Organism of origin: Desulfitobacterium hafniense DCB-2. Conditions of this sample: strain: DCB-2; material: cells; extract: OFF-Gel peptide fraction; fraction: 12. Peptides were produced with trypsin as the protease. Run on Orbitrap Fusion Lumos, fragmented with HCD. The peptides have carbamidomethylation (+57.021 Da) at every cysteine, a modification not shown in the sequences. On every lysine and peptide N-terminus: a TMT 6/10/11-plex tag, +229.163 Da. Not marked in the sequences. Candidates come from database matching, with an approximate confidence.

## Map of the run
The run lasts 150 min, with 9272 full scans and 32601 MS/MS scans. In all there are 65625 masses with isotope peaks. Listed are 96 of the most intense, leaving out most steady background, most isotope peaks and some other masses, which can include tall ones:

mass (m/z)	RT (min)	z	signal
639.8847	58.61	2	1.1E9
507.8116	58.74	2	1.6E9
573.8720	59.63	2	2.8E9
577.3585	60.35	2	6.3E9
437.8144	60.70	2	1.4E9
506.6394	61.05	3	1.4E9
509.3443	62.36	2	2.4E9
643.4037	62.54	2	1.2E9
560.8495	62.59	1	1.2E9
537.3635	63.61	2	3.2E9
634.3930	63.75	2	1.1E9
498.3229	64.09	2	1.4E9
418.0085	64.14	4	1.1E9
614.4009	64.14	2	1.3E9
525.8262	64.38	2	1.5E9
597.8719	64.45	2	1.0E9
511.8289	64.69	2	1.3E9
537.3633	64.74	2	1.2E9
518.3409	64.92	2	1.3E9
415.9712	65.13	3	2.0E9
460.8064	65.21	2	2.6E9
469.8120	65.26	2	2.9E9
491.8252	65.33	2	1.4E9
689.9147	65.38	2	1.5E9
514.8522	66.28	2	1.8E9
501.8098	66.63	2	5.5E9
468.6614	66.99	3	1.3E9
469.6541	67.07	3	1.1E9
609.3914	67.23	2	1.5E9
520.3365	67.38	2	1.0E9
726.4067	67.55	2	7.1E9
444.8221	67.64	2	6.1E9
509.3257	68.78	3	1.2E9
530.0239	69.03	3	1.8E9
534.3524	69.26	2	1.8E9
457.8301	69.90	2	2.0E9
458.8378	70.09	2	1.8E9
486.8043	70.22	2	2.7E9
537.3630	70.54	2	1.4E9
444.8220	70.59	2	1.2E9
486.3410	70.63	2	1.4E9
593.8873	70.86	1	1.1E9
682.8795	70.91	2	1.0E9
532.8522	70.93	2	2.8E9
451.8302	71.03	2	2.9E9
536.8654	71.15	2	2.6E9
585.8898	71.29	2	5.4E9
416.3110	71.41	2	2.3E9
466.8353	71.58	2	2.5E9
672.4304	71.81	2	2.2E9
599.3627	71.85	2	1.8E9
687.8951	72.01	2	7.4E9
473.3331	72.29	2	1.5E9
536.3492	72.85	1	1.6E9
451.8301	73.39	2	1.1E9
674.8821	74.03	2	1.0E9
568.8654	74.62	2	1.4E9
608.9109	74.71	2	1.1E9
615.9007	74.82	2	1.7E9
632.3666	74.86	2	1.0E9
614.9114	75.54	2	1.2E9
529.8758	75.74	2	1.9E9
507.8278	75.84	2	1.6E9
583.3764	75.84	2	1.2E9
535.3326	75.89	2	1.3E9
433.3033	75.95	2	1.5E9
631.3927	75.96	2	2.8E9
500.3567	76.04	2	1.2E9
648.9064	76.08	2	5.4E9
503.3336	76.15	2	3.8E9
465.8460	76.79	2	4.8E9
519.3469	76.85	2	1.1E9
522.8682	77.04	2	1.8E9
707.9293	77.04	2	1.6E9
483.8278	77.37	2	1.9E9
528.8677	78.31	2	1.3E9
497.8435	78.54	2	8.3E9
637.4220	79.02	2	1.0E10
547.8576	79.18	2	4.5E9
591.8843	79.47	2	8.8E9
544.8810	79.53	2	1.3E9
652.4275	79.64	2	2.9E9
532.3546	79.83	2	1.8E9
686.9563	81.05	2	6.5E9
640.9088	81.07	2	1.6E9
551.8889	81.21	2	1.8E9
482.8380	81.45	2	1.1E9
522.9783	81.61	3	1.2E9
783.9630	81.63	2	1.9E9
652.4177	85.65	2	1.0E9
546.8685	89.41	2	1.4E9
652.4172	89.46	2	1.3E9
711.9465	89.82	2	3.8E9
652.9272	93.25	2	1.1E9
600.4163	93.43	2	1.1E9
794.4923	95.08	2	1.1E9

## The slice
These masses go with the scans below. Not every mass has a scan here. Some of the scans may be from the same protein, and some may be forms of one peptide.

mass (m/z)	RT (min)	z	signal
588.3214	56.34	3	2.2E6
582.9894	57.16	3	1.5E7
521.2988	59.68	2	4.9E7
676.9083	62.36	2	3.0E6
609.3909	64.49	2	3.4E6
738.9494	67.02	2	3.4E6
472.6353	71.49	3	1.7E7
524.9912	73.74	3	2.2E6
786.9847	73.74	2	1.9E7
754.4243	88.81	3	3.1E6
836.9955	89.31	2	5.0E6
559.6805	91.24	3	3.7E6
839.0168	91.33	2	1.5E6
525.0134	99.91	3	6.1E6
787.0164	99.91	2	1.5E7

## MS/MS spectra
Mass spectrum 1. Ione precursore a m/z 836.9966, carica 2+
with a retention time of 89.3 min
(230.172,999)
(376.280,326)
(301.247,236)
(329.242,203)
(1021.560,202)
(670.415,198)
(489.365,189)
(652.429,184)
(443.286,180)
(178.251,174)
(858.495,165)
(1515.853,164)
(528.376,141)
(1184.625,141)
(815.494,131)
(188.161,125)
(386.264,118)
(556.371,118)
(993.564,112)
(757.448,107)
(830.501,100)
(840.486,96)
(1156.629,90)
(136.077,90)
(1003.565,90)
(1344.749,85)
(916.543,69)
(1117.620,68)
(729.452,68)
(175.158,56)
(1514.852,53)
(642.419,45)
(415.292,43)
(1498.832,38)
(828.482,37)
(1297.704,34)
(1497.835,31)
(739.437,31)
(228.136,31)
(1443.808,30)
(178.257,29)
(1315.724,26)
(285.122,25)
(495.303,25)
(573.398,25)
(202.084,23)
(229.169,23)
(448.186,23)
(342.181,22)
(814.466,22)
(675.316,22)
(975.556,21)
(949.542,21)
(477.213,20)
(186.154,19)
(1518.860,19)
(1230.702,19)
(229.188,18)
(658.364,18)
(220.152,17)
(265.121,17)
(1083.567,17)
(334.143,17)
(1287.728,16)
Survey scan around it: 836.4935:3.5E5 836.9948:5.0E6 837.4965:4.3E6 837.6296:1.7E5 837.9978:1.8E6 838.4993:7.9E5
Interpreted peaks:
y1 +K 376.280
y2 +L 489.365
y3 +Y 652.429
y4 +Y 815.494
y5 +T 916.543
y7 +NS 1117.620
y8 +L 1230.702
y9 +G 1287.728
y10 +G 1344.749
b1 +V 329.242
b2 +G 386.264
b3 +G 443.286
b4 +L 556.371
b5 +N 670.415
b6 +S 757.448
b7 +T 858.495
b8 +Y 1021.560
b9 +Y 1184.625
b10 +L 1297.704
b6-H2O 739.437
b7-H2O 840.486
a1 301.247
a3 415.292
a4 528.376
a5 642.419
a6 729.452
a7 830.501
a8 993.564
a9 1156.629
prec-NH3++ 828.482
int NS 202.084
int LN 228.136
int TY 265.121
int GGLN 342.181
immonium Y 136.077
cleaved tag 230.172
Rank 1: VGGLNSTYYLK
Estimated confidence: 99%
Source protein: Anaerobic dimethyl sulfoxide reductase, A subunit, DmsA/YnfE family (Dhaf_2563, B8FV81)

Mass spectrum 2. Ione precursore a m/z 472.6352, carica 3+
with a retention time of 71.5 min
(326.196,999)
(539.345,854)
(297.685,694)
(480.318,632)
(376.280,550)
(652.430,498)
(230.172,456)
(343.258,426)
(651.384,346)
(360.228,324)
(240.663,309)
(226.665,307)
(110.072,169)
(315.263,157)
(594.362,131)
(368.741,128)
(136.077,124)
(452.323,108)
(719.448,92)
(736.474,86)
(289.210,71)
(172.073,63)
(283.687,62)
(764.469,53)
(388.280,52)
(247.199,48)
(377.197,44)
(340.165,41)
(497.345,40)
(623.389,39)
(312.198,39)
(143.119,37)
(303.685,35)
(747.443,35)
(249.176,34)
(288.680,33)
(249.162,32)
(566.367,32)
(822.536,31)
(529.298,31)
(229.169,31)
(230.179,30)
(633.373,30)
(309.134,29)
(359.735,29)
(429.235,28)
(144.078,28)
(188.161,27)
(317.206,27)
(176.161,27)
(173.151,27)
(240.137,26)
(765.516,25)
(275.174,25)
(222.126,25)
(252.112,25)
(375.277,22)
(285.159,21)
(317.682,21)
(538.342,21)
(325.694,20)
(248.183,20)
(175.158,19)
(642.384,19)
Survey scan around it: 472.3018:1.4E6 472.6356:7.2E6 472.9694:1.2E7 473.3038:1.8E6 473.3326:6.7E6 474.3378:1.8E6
Interpreted peaks:
y1 +K 376.280
y2 +Y 539.345
y3 +L 652.430
y4 +I 765.516
y5 +G 822.536
b1 +L 343.258
b2 +H 480.318
b2++ 240.663
b3 +N 594.362
b3++ 297.685
b4 +G 651.384
b4++ 326.196
b5 +I 764.469
b3-H2O++ 288.680
b4-H2O 633.373
b4-NH3++ 317.682
b5-NH3 747.443
a1 315.263
a2 452.323
a3 566.367
a4 623.389
a5 736.474
int NG-CO 144.078
int NG 172.073
int HN 252.112
int NGI 285.159
int HNG 309.134
immonium H 110.072
immonium Y 136.077
cleaved tag 230.172
Rank 1: LHNGILYK
Estimated confidence: 99%
Source protein: Radical SAM domain protein (Dhaf_4178, B8FTU4)

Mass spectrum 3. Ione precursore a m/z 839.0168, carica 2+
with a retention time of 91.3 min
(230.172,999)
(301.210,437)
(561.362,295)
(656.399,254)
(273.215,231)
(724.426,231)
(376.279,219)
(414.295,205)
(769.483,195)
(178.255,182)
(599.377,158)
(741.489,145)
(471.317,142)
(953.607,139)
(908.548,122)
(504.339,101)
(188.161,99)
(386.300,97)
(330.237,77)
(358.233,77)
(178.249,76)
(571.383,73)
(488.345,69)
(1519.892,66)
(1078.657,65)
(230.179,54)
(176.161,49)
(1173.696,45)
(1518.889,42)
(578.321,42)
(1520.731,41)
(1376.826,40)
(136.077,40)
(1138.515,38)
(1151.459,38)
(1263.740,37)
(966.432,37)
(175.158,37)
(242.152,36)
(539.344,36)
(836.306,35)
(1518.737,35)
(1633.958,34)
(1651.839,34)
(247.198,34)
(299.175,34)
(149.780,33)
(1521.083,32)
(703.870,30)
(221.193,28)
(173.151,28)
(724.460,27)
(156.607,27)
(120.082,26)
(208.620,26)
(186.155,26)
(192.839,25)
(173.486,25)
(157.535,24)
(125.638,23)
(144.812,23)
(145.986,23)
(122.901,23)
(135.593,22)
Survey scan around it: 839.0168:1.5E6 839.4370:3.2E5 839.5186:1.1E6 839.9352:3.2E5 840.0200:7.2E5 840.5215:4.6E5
Interpreted peaks:
y1 +K 376.279
y2 +Q 504.339
y3 +G 561.362
y4 +Y 724.426
y6 +AL 908.548
y8 +GL 1078.657
y10 +GQ 1263.740
y11 +L 1376.826
b1 +A 301.210
b2 +L 414.295
b3 +G 471.317
b4 +Q 599.377
b5 +G 656.399
b6 +L 769.483
b8 +AL 953.607
b10 +YG 1173.696
a1 273.215
a2 386.300
a4 571.383
a6 741.489
int GLA 242.152
int LGQ 299.175
immonium Y 136.077
cleaved tag 230.172
Rank 1: ALGQGLALYGQK
Estimated confidence: 99%
Source protein: Anaerobic dimethyl sulfoxide reductase, A subunit, DmsA/YnfE family (Dhaf_2563, B8FV81)

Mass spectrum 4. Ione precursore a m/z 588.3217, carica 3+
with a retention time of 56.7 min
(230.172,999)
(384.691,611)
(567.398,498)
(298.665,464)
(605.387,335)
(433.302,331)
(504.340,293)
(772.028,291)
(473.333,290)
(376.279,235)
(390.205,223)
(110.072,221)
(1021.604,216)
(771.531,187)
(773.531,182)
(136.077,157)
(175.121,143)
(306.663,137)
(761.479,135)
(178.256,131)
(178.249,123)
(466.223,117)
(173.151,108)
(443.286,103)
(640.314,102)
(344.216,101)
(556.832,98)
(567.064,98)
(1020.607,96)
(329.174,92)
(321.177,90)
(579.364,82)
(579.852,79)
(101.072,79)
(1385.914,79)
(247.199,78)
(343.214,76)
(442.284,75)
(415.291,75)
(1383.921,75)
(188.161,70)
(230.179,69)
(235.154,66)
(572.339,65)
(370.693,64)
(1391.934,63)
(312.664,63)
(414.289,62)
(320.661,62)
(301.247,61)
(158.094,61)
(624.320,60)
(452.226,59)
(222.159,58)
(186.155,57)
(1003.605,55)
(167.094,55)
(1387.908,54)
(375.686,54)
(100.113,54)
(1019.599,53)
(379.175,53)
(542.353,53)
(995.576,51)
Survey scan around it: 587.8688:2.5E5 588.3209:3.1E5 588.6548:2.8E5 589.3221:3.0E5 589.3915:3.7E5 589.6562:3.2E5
Interpreted peaks:
y1 +K 376.279
y2 +G 433.302
y3 +A 504.340
y4 +T 605.387
y6 +GV 761.479
y8 +YA 995.576
b1 +C 390.205
b3 +P[Oxidation]H 640.314
b3++ 320.661
b4++ +Q 384.691
b5++ +Y 466.223
y2-H2O 415.291
y5-NH3++ 344.216
b4-H2O++ 375.686
int P[Oxidation]HQ 379.175
immonium Q 101.072
immonium H 110.072
immonium Y 136.077
cleaved tag 230.172
Rank 1: CP[Oxidation]HQYAGVTAGK
Estimated confidence: 40%
Not ruled out: CPH[Oxidation]QYAGVTAGK 35%; something else 25%
The fragments leave the site open.
Source protein: Radical SAM domain protein (Dhaf_4178, B8FTU4), if the peptide is right

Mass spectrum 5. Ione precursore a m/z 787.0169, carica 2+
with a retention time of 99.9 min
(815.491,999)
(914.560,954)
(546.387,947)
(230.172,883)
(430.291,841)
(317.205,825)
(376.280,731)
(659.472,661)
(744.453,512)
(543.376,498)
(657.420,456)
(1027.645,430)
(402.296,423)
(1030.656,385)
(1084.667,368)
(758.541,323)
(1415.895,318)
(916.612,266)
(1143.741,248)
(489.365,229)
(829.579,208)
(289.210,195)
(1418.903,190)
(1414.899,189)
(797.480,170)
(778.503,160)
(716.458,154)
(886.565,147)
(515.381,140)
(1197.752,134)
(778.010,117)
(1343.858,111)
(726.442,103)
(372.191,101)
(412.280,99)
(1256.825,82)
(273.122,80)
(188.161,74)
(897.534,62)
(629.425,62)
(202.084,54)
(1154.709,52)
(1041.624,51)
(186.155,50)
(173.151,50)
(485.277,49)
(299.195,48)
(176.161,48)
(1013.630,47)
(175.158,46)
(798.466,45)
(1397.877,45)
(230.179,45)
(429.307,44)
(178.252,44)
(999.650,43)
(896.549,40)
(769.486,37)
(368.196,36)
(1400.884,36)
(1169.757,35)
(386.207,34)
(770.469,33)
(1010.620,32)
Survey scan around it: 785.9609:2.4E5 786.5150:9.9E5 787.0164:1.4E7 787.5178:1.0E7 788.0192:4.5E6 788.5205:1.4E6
Interpreted peaks:
y1 +K 376.280
y2 +I 489.365
y3 +G 546.387
y4 +I 659.472
y5 +V 758.541
y6 +A 829.579
y7 +S 916.612
y8 +N 1030.656
y9 +I 1143.741
y10 +I 1256.825
b1 +S 317.205
b2 +I 430.291
b3 +I 543.376
b4 +N 657.420
b5 +S 744.453
b6 +A 815.491
b7 +V 914.560
b8 +I 1027.645
b9 +G 1084.667
b10 +I 1197.752
y8-NH3 1013.630
b2-H2O 412.280
b5-H2O 726.442
b6-H2O 797.480
b6-NH3 798.466
b7-H2O 896.549
b7-NH3 897.534
b8-NH3 1010.620
a1 289.210
a2 402.296
a3 515.381
a4 629.425
a5 716.458
a7 886.565
a8 999.650
a10 1169.757
prec-H2O++ 778.010
prec-NH3++ 778.503
int NS 202.084
int NSA 273.122
int NSAV 372.191
int INSA 386.207
cleaved tag 230.172
Rank 1: SIINSAVIGIK
Estimated confidence: 99%
Source protein: Radical SAM domain protein (Dhaf_4178, B8FTU4)

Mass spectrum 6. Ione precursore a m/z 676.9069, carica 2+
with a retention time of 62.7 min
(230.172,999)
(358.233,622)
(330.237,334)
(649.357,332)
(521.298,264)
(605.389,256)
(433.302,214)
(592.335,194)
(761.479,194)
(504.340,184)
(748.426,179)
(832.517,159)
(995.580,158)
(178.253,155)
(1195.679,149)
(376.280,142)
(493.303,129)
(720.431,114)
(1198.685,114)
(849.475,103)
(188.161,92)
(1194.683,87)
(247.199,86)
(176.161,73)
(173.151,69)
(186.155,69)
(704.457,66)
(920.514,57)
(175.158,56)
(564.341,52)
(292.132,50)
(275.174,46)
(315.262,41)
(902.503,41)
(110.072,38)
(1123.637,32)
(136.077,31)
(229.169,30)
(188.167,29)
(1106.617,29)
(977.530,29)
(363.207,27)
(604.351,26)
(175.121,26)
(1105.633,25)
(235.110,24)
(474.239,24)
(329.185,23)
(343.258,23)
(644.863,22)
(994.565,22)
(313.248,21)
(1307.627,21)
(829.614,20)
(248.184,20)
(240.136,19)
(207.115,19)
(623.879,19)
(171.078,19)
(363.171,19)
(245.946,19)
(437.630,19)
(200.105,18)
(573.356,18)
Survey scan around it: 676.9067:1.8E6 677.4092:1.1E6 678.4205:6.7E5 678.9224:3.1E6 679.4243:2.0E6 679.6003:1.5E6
Interpreted peaks:
y1 +K 376.280
y2 +G 433.302
y3 +A 504.340
y4 +T 605.389
y5 +V 704.457
y6 +G 761.479
y7 +A 832.517
y8 +Y 995.580
b1 +Q 358.233
b2 +Y 521.298
b3 +A 592.335
b4 +G 649.357
b5 +V 748.426
b6 +T 849.475
b7 +A 920.514
b8 +G 977.530
b7-H2O 902.503
a1 330.237
a2 493.303
a3 564.341
a5 720.431
int YA-CO 207.115
int YA 235.110
int YAG 292.132
int AGVT 329.185
immonium Y 136.077
cleaved tag 230.172
Rank 1: QYAGVTAGK
Estimated confidence: 99%
Source protein: Radical SAM domain protein (Dhaf_4178, B8FTU4)

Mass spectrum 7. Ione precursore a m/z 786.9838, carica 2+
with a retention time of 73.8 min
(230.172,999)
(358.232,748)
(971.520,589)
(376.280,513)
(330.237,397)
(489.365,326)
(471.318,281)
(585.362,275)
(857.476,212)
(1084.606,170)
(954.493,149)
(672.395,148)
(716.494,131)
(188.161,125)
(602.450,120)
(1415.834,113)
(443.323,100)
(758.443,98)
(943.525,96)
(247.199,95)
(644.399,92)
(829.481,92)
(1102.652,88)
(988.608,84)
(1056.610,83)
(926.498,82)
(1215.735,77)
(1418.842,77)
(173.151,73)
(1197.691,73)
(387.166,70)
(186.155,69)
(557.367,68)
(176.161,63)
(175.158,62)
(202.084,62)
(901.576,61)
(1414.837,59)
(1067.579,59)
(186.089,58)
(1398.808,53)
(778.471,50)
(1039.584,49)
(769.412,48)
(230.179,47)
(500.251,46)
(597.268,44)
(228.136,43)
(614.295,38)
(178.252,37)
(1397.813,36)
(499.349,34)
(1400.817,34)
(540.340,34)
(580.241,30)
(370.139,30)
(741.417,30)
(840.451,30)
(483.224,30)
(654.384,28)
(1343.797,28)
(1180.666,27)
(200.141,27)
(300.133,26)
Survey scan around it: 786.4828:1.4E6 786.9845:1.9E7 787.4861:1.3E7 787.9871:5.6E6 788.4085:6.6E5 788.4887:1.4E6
Interpreted peaks:
y1 +K 376.280
y2 +I 489.365
y3 +I 602.450
y4 +N 716.494
y6 +NA 901.576
y7 +S 988.608
y8 +N 1102.652
y9 +L 1215.735
b1 +Q 358.232
b2 +L 471.318
b3 +N 585.362
b4 +S 672.395
b6 +NA 857.476
b7 +N 971.520
b8 +I 1084.606
b9 +I 1197.691
b4-H2O 654.384
b5-NH3 769.412
b6-NH3 840.451
b7-NH3 954.493
b8-NH3 1067.579
b9-NH3 1180.666
a1 330.237
a2 443.323
a3 557.367
a4 644.399
a6 829.481
a7 943.525
a8 1056.610
prec-NH3++ 778.471
int NA 186.089
int LN-CO 200.141
int NS 202.084
int LN 228.136
int NAN 300.133
int NSNA 387.166
cleaved tag 230.172
Rank 1: QLNSNANIIK
Estimated confidence: 99%
Source protein: Radical SAM domain protein (Dhaf_4178, B8FTU4)

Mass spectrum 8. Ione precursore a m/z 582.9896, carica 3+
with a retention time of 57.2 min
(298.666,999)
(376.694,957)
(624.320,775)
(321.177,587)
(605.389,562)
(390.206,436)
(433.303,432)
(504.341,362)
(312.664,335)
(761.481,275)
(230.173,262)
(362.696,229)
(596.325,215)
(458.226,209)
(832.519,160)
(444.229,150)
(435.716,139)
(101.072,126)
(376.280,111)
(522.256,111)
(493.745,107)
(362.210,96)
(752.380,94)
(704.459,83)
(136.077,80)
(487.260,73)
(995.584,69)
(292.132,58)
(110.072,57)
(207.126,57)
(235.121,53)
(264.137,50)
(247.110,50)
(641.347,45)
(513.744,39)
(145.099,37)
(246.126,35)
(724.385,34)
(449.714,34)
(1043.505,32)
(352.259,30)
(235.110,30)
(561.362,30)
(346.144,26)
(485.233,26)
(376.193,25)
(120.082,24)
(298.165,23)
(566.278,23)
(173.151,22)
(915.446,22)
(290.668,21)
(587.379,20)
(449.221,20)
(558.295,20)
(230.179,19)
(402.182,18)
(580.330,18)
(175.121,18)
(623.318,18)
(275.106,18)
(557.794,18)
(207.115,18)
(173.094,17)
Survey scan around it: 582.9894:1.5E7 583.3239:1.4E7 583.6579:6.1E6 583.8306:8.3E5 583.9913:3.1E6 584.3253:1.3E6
Relative to scan 6, this peptide measures about 394.15 Da heavier. Recurring here: that scan's y1, y2, y3, y4, y5, y6, y7 and y8. Moved by the same mass: scan 6's b1 to 752.380 (b4 here), b2 to 915.446 (b5 here), b4 to 1043.505 (b7 here).
Interpreted peaks:
y1 +K 376.280
y2 +G 433.303
y3 +A 504.341
y4 +T 605.389
y5 +V 704.459
y6 +G 761.481
y7 +A 832.519
y8 +Y 995.584
b1 +C 390.206
b2 +P 487.260
b3 +H 624.320
b3++ 312.664
b4 +Q 752.380
b4++ 376.694
b5 +Y 915.446
b5++ 458.226
b6++ +A 493.745
b7 +G 1043.505
b7++ 522.256
y4-H2O 587.379
b5-H2O++ 449.221
b5-NH3++ 449.714
b6-NH3++ 485.233
b7-NH3++ 513.744
a1 362.210
a3 596.325
a4 724.385
int TA-CO 145.099
int TA 173.094
int YA-CO 207.115
int PH-CO 207.126
int YA 235.110
int PH 235.121
int QY-CO 264.137
int QY 292.132
immonium Q 101.072
immonium H 110.072
immonium Y 136.077
cleaved tag 230.173
Rank 1: CPHQYAGVTAGK
Estimated confidence: 99%
Source protein: Radical SAM domain protein (Dhaf_4178, B8FTU4)

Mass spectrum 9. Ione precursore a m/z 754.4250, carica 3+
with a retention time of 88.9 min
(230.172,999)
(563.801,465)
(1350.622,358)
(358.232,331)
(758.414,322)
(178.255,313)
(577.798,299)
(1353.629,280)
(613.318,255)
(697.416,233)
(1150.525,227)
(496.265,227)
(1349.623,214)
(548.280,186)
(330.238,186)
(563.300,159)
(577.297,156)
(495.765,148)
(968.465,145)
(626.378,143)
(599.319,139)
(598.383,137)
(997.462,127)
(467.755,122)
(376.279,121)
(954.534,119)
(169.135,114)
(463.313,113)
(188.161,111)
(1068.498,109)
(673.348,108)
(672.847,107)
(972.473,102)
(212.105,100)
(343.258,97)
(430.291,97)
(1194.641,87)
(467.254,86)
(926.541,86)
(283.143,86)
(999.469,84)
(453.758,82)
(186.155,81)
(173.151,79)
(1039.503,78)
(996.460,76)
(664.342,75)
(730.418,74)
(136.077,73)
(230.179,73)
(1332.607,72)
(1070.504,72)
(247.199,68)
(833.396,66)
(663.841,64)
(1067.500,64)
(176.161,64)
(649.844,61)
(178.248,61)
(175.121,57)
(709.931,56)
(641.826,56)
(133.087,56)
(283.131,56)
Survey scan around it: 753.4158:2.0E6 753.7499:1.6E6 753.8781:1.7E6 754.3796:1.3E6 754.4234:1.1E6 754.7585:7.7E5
Interpreted peaks:
y1 +K 376.279
y2 +S 463.313
y3 +Y 626.378
y4 +A 697.416
y9 1194.641
b1 +I 343.258
b2 +S 430.291
b4 +PA 598.383
b5 +C 758.414
b7 +PV 954.534
a5 730.418
a7 926.541
immonium Y 136.077
cleaved tag 230.172
Rank 1: ISPACPVIPNASQAYSK
Estimated confidence: 99%
Source protein: Radical SAM domain protein (Dhaf_4178, B8FTU4)

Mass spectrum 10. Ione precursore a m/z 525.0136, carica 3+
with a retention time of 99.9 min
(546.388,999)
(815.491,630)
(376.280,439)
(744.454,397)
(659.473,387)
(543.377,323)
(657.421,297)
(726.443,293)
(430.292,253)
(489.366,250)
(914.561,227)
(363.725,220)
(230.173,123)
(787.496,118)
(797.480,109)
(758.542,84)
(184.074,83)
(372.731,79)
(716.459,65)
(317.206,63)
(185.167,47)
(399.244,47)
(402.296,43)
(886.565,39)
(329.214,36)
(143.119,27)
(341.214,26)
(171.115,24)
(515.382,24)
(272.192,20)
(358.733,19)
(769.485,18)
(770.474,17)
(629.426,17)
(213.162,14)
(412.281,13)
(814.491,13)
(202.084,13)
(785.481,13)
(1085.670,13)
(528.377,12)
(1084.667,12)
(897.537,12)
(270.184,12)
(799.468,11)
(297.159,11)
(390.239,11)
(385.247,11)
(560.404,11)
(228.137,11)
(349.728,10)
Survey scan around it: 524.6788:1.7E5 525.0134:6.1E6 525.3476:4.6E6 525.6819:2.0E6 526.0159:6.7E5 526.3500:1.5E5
Same neutral mass as scan 5, in a different charge state and at about the same time. Shared peaks include scan 5's b6, b7, b9, y1, y2, y3, y4 and y5.
Interpreted peaks:
y1 +K 376.280
y2 +I 489.366
y3 +G 546.388
y4 +I 659.473
y5 +V 758.542
b1 +S 317.206
b2 +I 430.292
b3 +I 543.377
b4 +N 657.421
b5 +S 744.454
b6 +A 815.491
b7 +V 914.561
b9 +IG 1084.667
y3-H2O 528.377
b2-H2O 412.281
b5-H2O 726.443
b6-H2O 797.480
b7-NH3 897.537
a2 402.296
a3 515.382
a4 629.426
a5 716.459
a6 787.496
a7 886.565
int AV-CO 143.119
int AV 171.115
int NS-H2O 184.074
int VI-CO 185.167
int NS 202.084
int VI 213.162
int IN 228.137
int VIG 270.184
cleaved tag 230.173
b9 M+1 1085.670
Rank 1: SIINSAVIGIK
Estimated confidence: 99%
Source protein: Radical SAM domain protein (Dhaf_4178, B8FTU4)

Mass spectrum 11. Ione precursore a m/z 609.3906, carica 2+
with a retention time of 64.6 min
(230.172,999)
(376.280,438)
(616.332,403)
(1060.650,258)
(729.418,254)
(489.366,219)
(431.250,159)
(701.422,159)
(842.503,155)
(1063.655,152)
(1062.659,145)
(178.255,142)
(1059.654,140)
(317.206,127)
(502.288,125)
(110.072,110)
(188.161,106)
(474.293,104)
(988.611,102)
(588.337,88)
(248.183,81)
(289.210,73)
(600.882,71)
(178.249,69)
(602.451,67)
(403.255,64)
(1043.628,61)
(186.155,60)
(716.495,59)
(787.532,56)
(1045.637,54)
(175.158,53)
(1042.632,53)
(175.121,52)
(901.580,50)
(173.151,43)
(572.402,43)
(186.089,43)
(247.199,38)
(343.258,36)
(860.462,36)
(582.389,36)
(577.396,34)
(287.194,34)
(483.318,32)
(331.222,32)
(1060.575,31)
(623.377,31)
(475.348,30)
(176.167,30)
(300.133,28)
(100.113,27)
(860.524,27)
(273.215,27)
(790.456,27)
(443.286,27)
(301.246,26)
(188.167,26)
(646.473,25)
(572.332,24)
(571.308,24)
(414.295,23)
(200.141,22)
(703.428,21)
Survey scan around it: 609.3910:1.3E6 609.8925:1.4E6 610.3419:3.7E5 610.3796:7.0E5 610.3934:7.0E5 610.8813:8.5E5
Relative to scan 7, this peptide measures about 355.19 Da lighter. Shared peaks include scan 7's y1, y2, y3, y4 and y6. Shifted by that mass: that scan's b4 to 317.206 (b1 here), b6 to 502.288 (b3 here), b7 to 616.332 (b4 here), b8 to 729.418 (b5 here), b9 to 842.503 (b6 here).
Interpreted peaks:
y1 +K 376.280
y2 +I 489.366
y3 +I 602.451
y4 +N 716.495
y5 +A 787.532
y6 +N 901.580
b1 +S 317.206
b2 +N 431.250
b3 +A 502.288
b4 +N 616.332
b5 +I 729.418
b6 +I 842.503
a1 289.210
a2 403.255
a3 474.293
a4 588.337
a5 701.422
prec-NH3++ 600.882
int NAN 300.133
cleaved tag 230.172
Rank 1: SNANIIK
Estimated confidence: 99%
Source protein: Radical SAM domain protein (Dhaf_4178, B8FTU4)

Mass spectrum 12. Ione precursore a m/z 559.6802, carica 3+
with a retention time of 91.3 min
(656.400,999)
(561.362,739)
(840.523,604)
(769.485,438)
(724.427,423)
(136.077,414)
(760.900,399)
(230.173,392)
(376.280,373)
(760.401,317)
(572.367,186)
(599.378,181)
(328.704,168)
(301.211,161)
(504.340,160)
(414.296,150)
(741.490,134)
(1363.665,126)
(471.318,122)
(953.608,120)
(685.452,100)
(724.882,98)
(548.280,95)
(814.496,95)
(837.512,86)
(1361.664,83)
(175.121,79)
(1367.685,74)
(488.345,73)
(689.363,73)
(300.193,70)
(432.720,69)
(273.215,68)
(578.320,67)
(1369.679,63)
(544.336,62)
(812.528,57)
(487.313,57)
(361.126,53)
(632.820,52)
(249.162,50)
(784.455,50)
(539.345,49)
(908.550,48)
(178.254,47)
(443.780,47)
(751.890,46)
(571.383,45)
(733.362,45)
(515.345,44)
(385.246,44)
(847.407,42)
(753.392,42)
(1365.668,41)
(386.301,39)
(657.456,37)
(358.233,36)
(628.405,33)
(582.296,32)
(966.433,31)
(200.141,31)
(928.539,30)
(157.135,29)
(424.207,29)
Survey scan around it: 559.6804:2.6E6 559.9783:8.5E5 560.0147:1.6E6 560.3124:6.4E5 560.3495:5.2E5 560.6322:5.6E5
Same neutral mass as scan 3, at another charge and at about the same time. Recurring here: that scan's b5, b6, b8, y1, y2, y3, y4 and y6.
Interpreted peaks:
y1 +K 376.280
y2 +Q 504.340
y3 +G 561.362
y4 +Y 724.427
y5 +L 837.512
y6 +A 908.550
b1 +A 301.211
b2 +L 414.296
b3 +G 471.318
b4 +Q 599.378
b5 +G 656.400
b6 +L 769.485
b7 +A 840.523
b8 +L 953.608
y2-NH3 487.313
y3-NH3 544.336
a1 273.215
a2 386.301
a4 571.383
a5 628.405
a6 741.490
a7 812.528
immonium Y 136.077
cleaved tag 230.173
Rank 1: ALGQGLALYGQK
Estimated confidence: 99%
Source protein: Anaerobic dimethyl sulfoxide reductase, A subunit, DmsA/YnfE family (Dhaf_2563, B8FV81)

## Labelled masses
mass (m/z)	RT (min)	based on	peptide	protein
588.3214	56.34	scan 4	CP[Oxidation]HQYAGVTAGK (only a guess)	Radical SAM domain protein (B8FTU4), if the peptide is right
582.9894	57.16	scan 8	CPHQYAGVTAGK	Radical SAM domain protein (B8FTU4)
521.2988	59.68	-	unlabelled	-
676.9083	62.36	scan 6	QYAGVTAGK	Radical SAM domain protein (B8FTU4)
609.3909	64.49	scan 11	SNANIIK	Radical SAM domain protein (B8FTU4)
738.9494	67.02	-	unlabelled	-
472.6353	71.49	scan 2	LHNGILYK	Radical SAM domain protein (B8FTU4)
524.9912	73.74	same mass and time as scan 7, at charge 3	QLNSNANIIK	Radical SAM domain protein (B8FTU4)
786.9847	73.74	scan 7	QLNSNANIIK	Radical SAM domain protein (B8FTU4)
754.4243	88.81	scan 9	ISPACPVIPNASQAYSK	Radical SAM domain protein (B8FTU4)
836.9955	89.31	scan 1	VGGLNSTYYLK	Anaerobic dimethyl sulfoxide reductase, A subunit, DmsA/YnfE family (B8FV81)
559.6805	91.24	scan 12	ALGQGLALYGQK	Anaerobic dimethyl sulfoxide reductase, A subunit, DmsA/YnfE family (B8FV81)
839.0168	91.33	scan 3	ALGQGLALYGQK	Anaerobic dimethyl sulfoxide reductase, A subunit, DmsA/YnfE family (B8FV81)
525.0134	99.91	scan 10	SIINSAVIGIK	Radical SAM domain protein (B8FTU4)
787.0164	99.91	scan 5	SIINSAVIGIK	Radical SAM domain protein (B8FTU4)

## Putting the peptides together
- Scans 1, 3 and 12: 2 peptides of Anaerobic dimethyl sulfoxide reductase, A subunit, DmsA/YnfE family (Dhaf_2563, B8FV81). These scans cover residues 239-249 and 532-543 of its 794 residues.
- Scans 2, 5, 6, 7, 8, 9, 10 and 11: 7 peptides of Radical SAM domain protein (Dhaf_4178, B8FTU4). These scans cover residues 103-123, 172-188 and 367-386 of its 440 residues. Scan 4 may belong here too.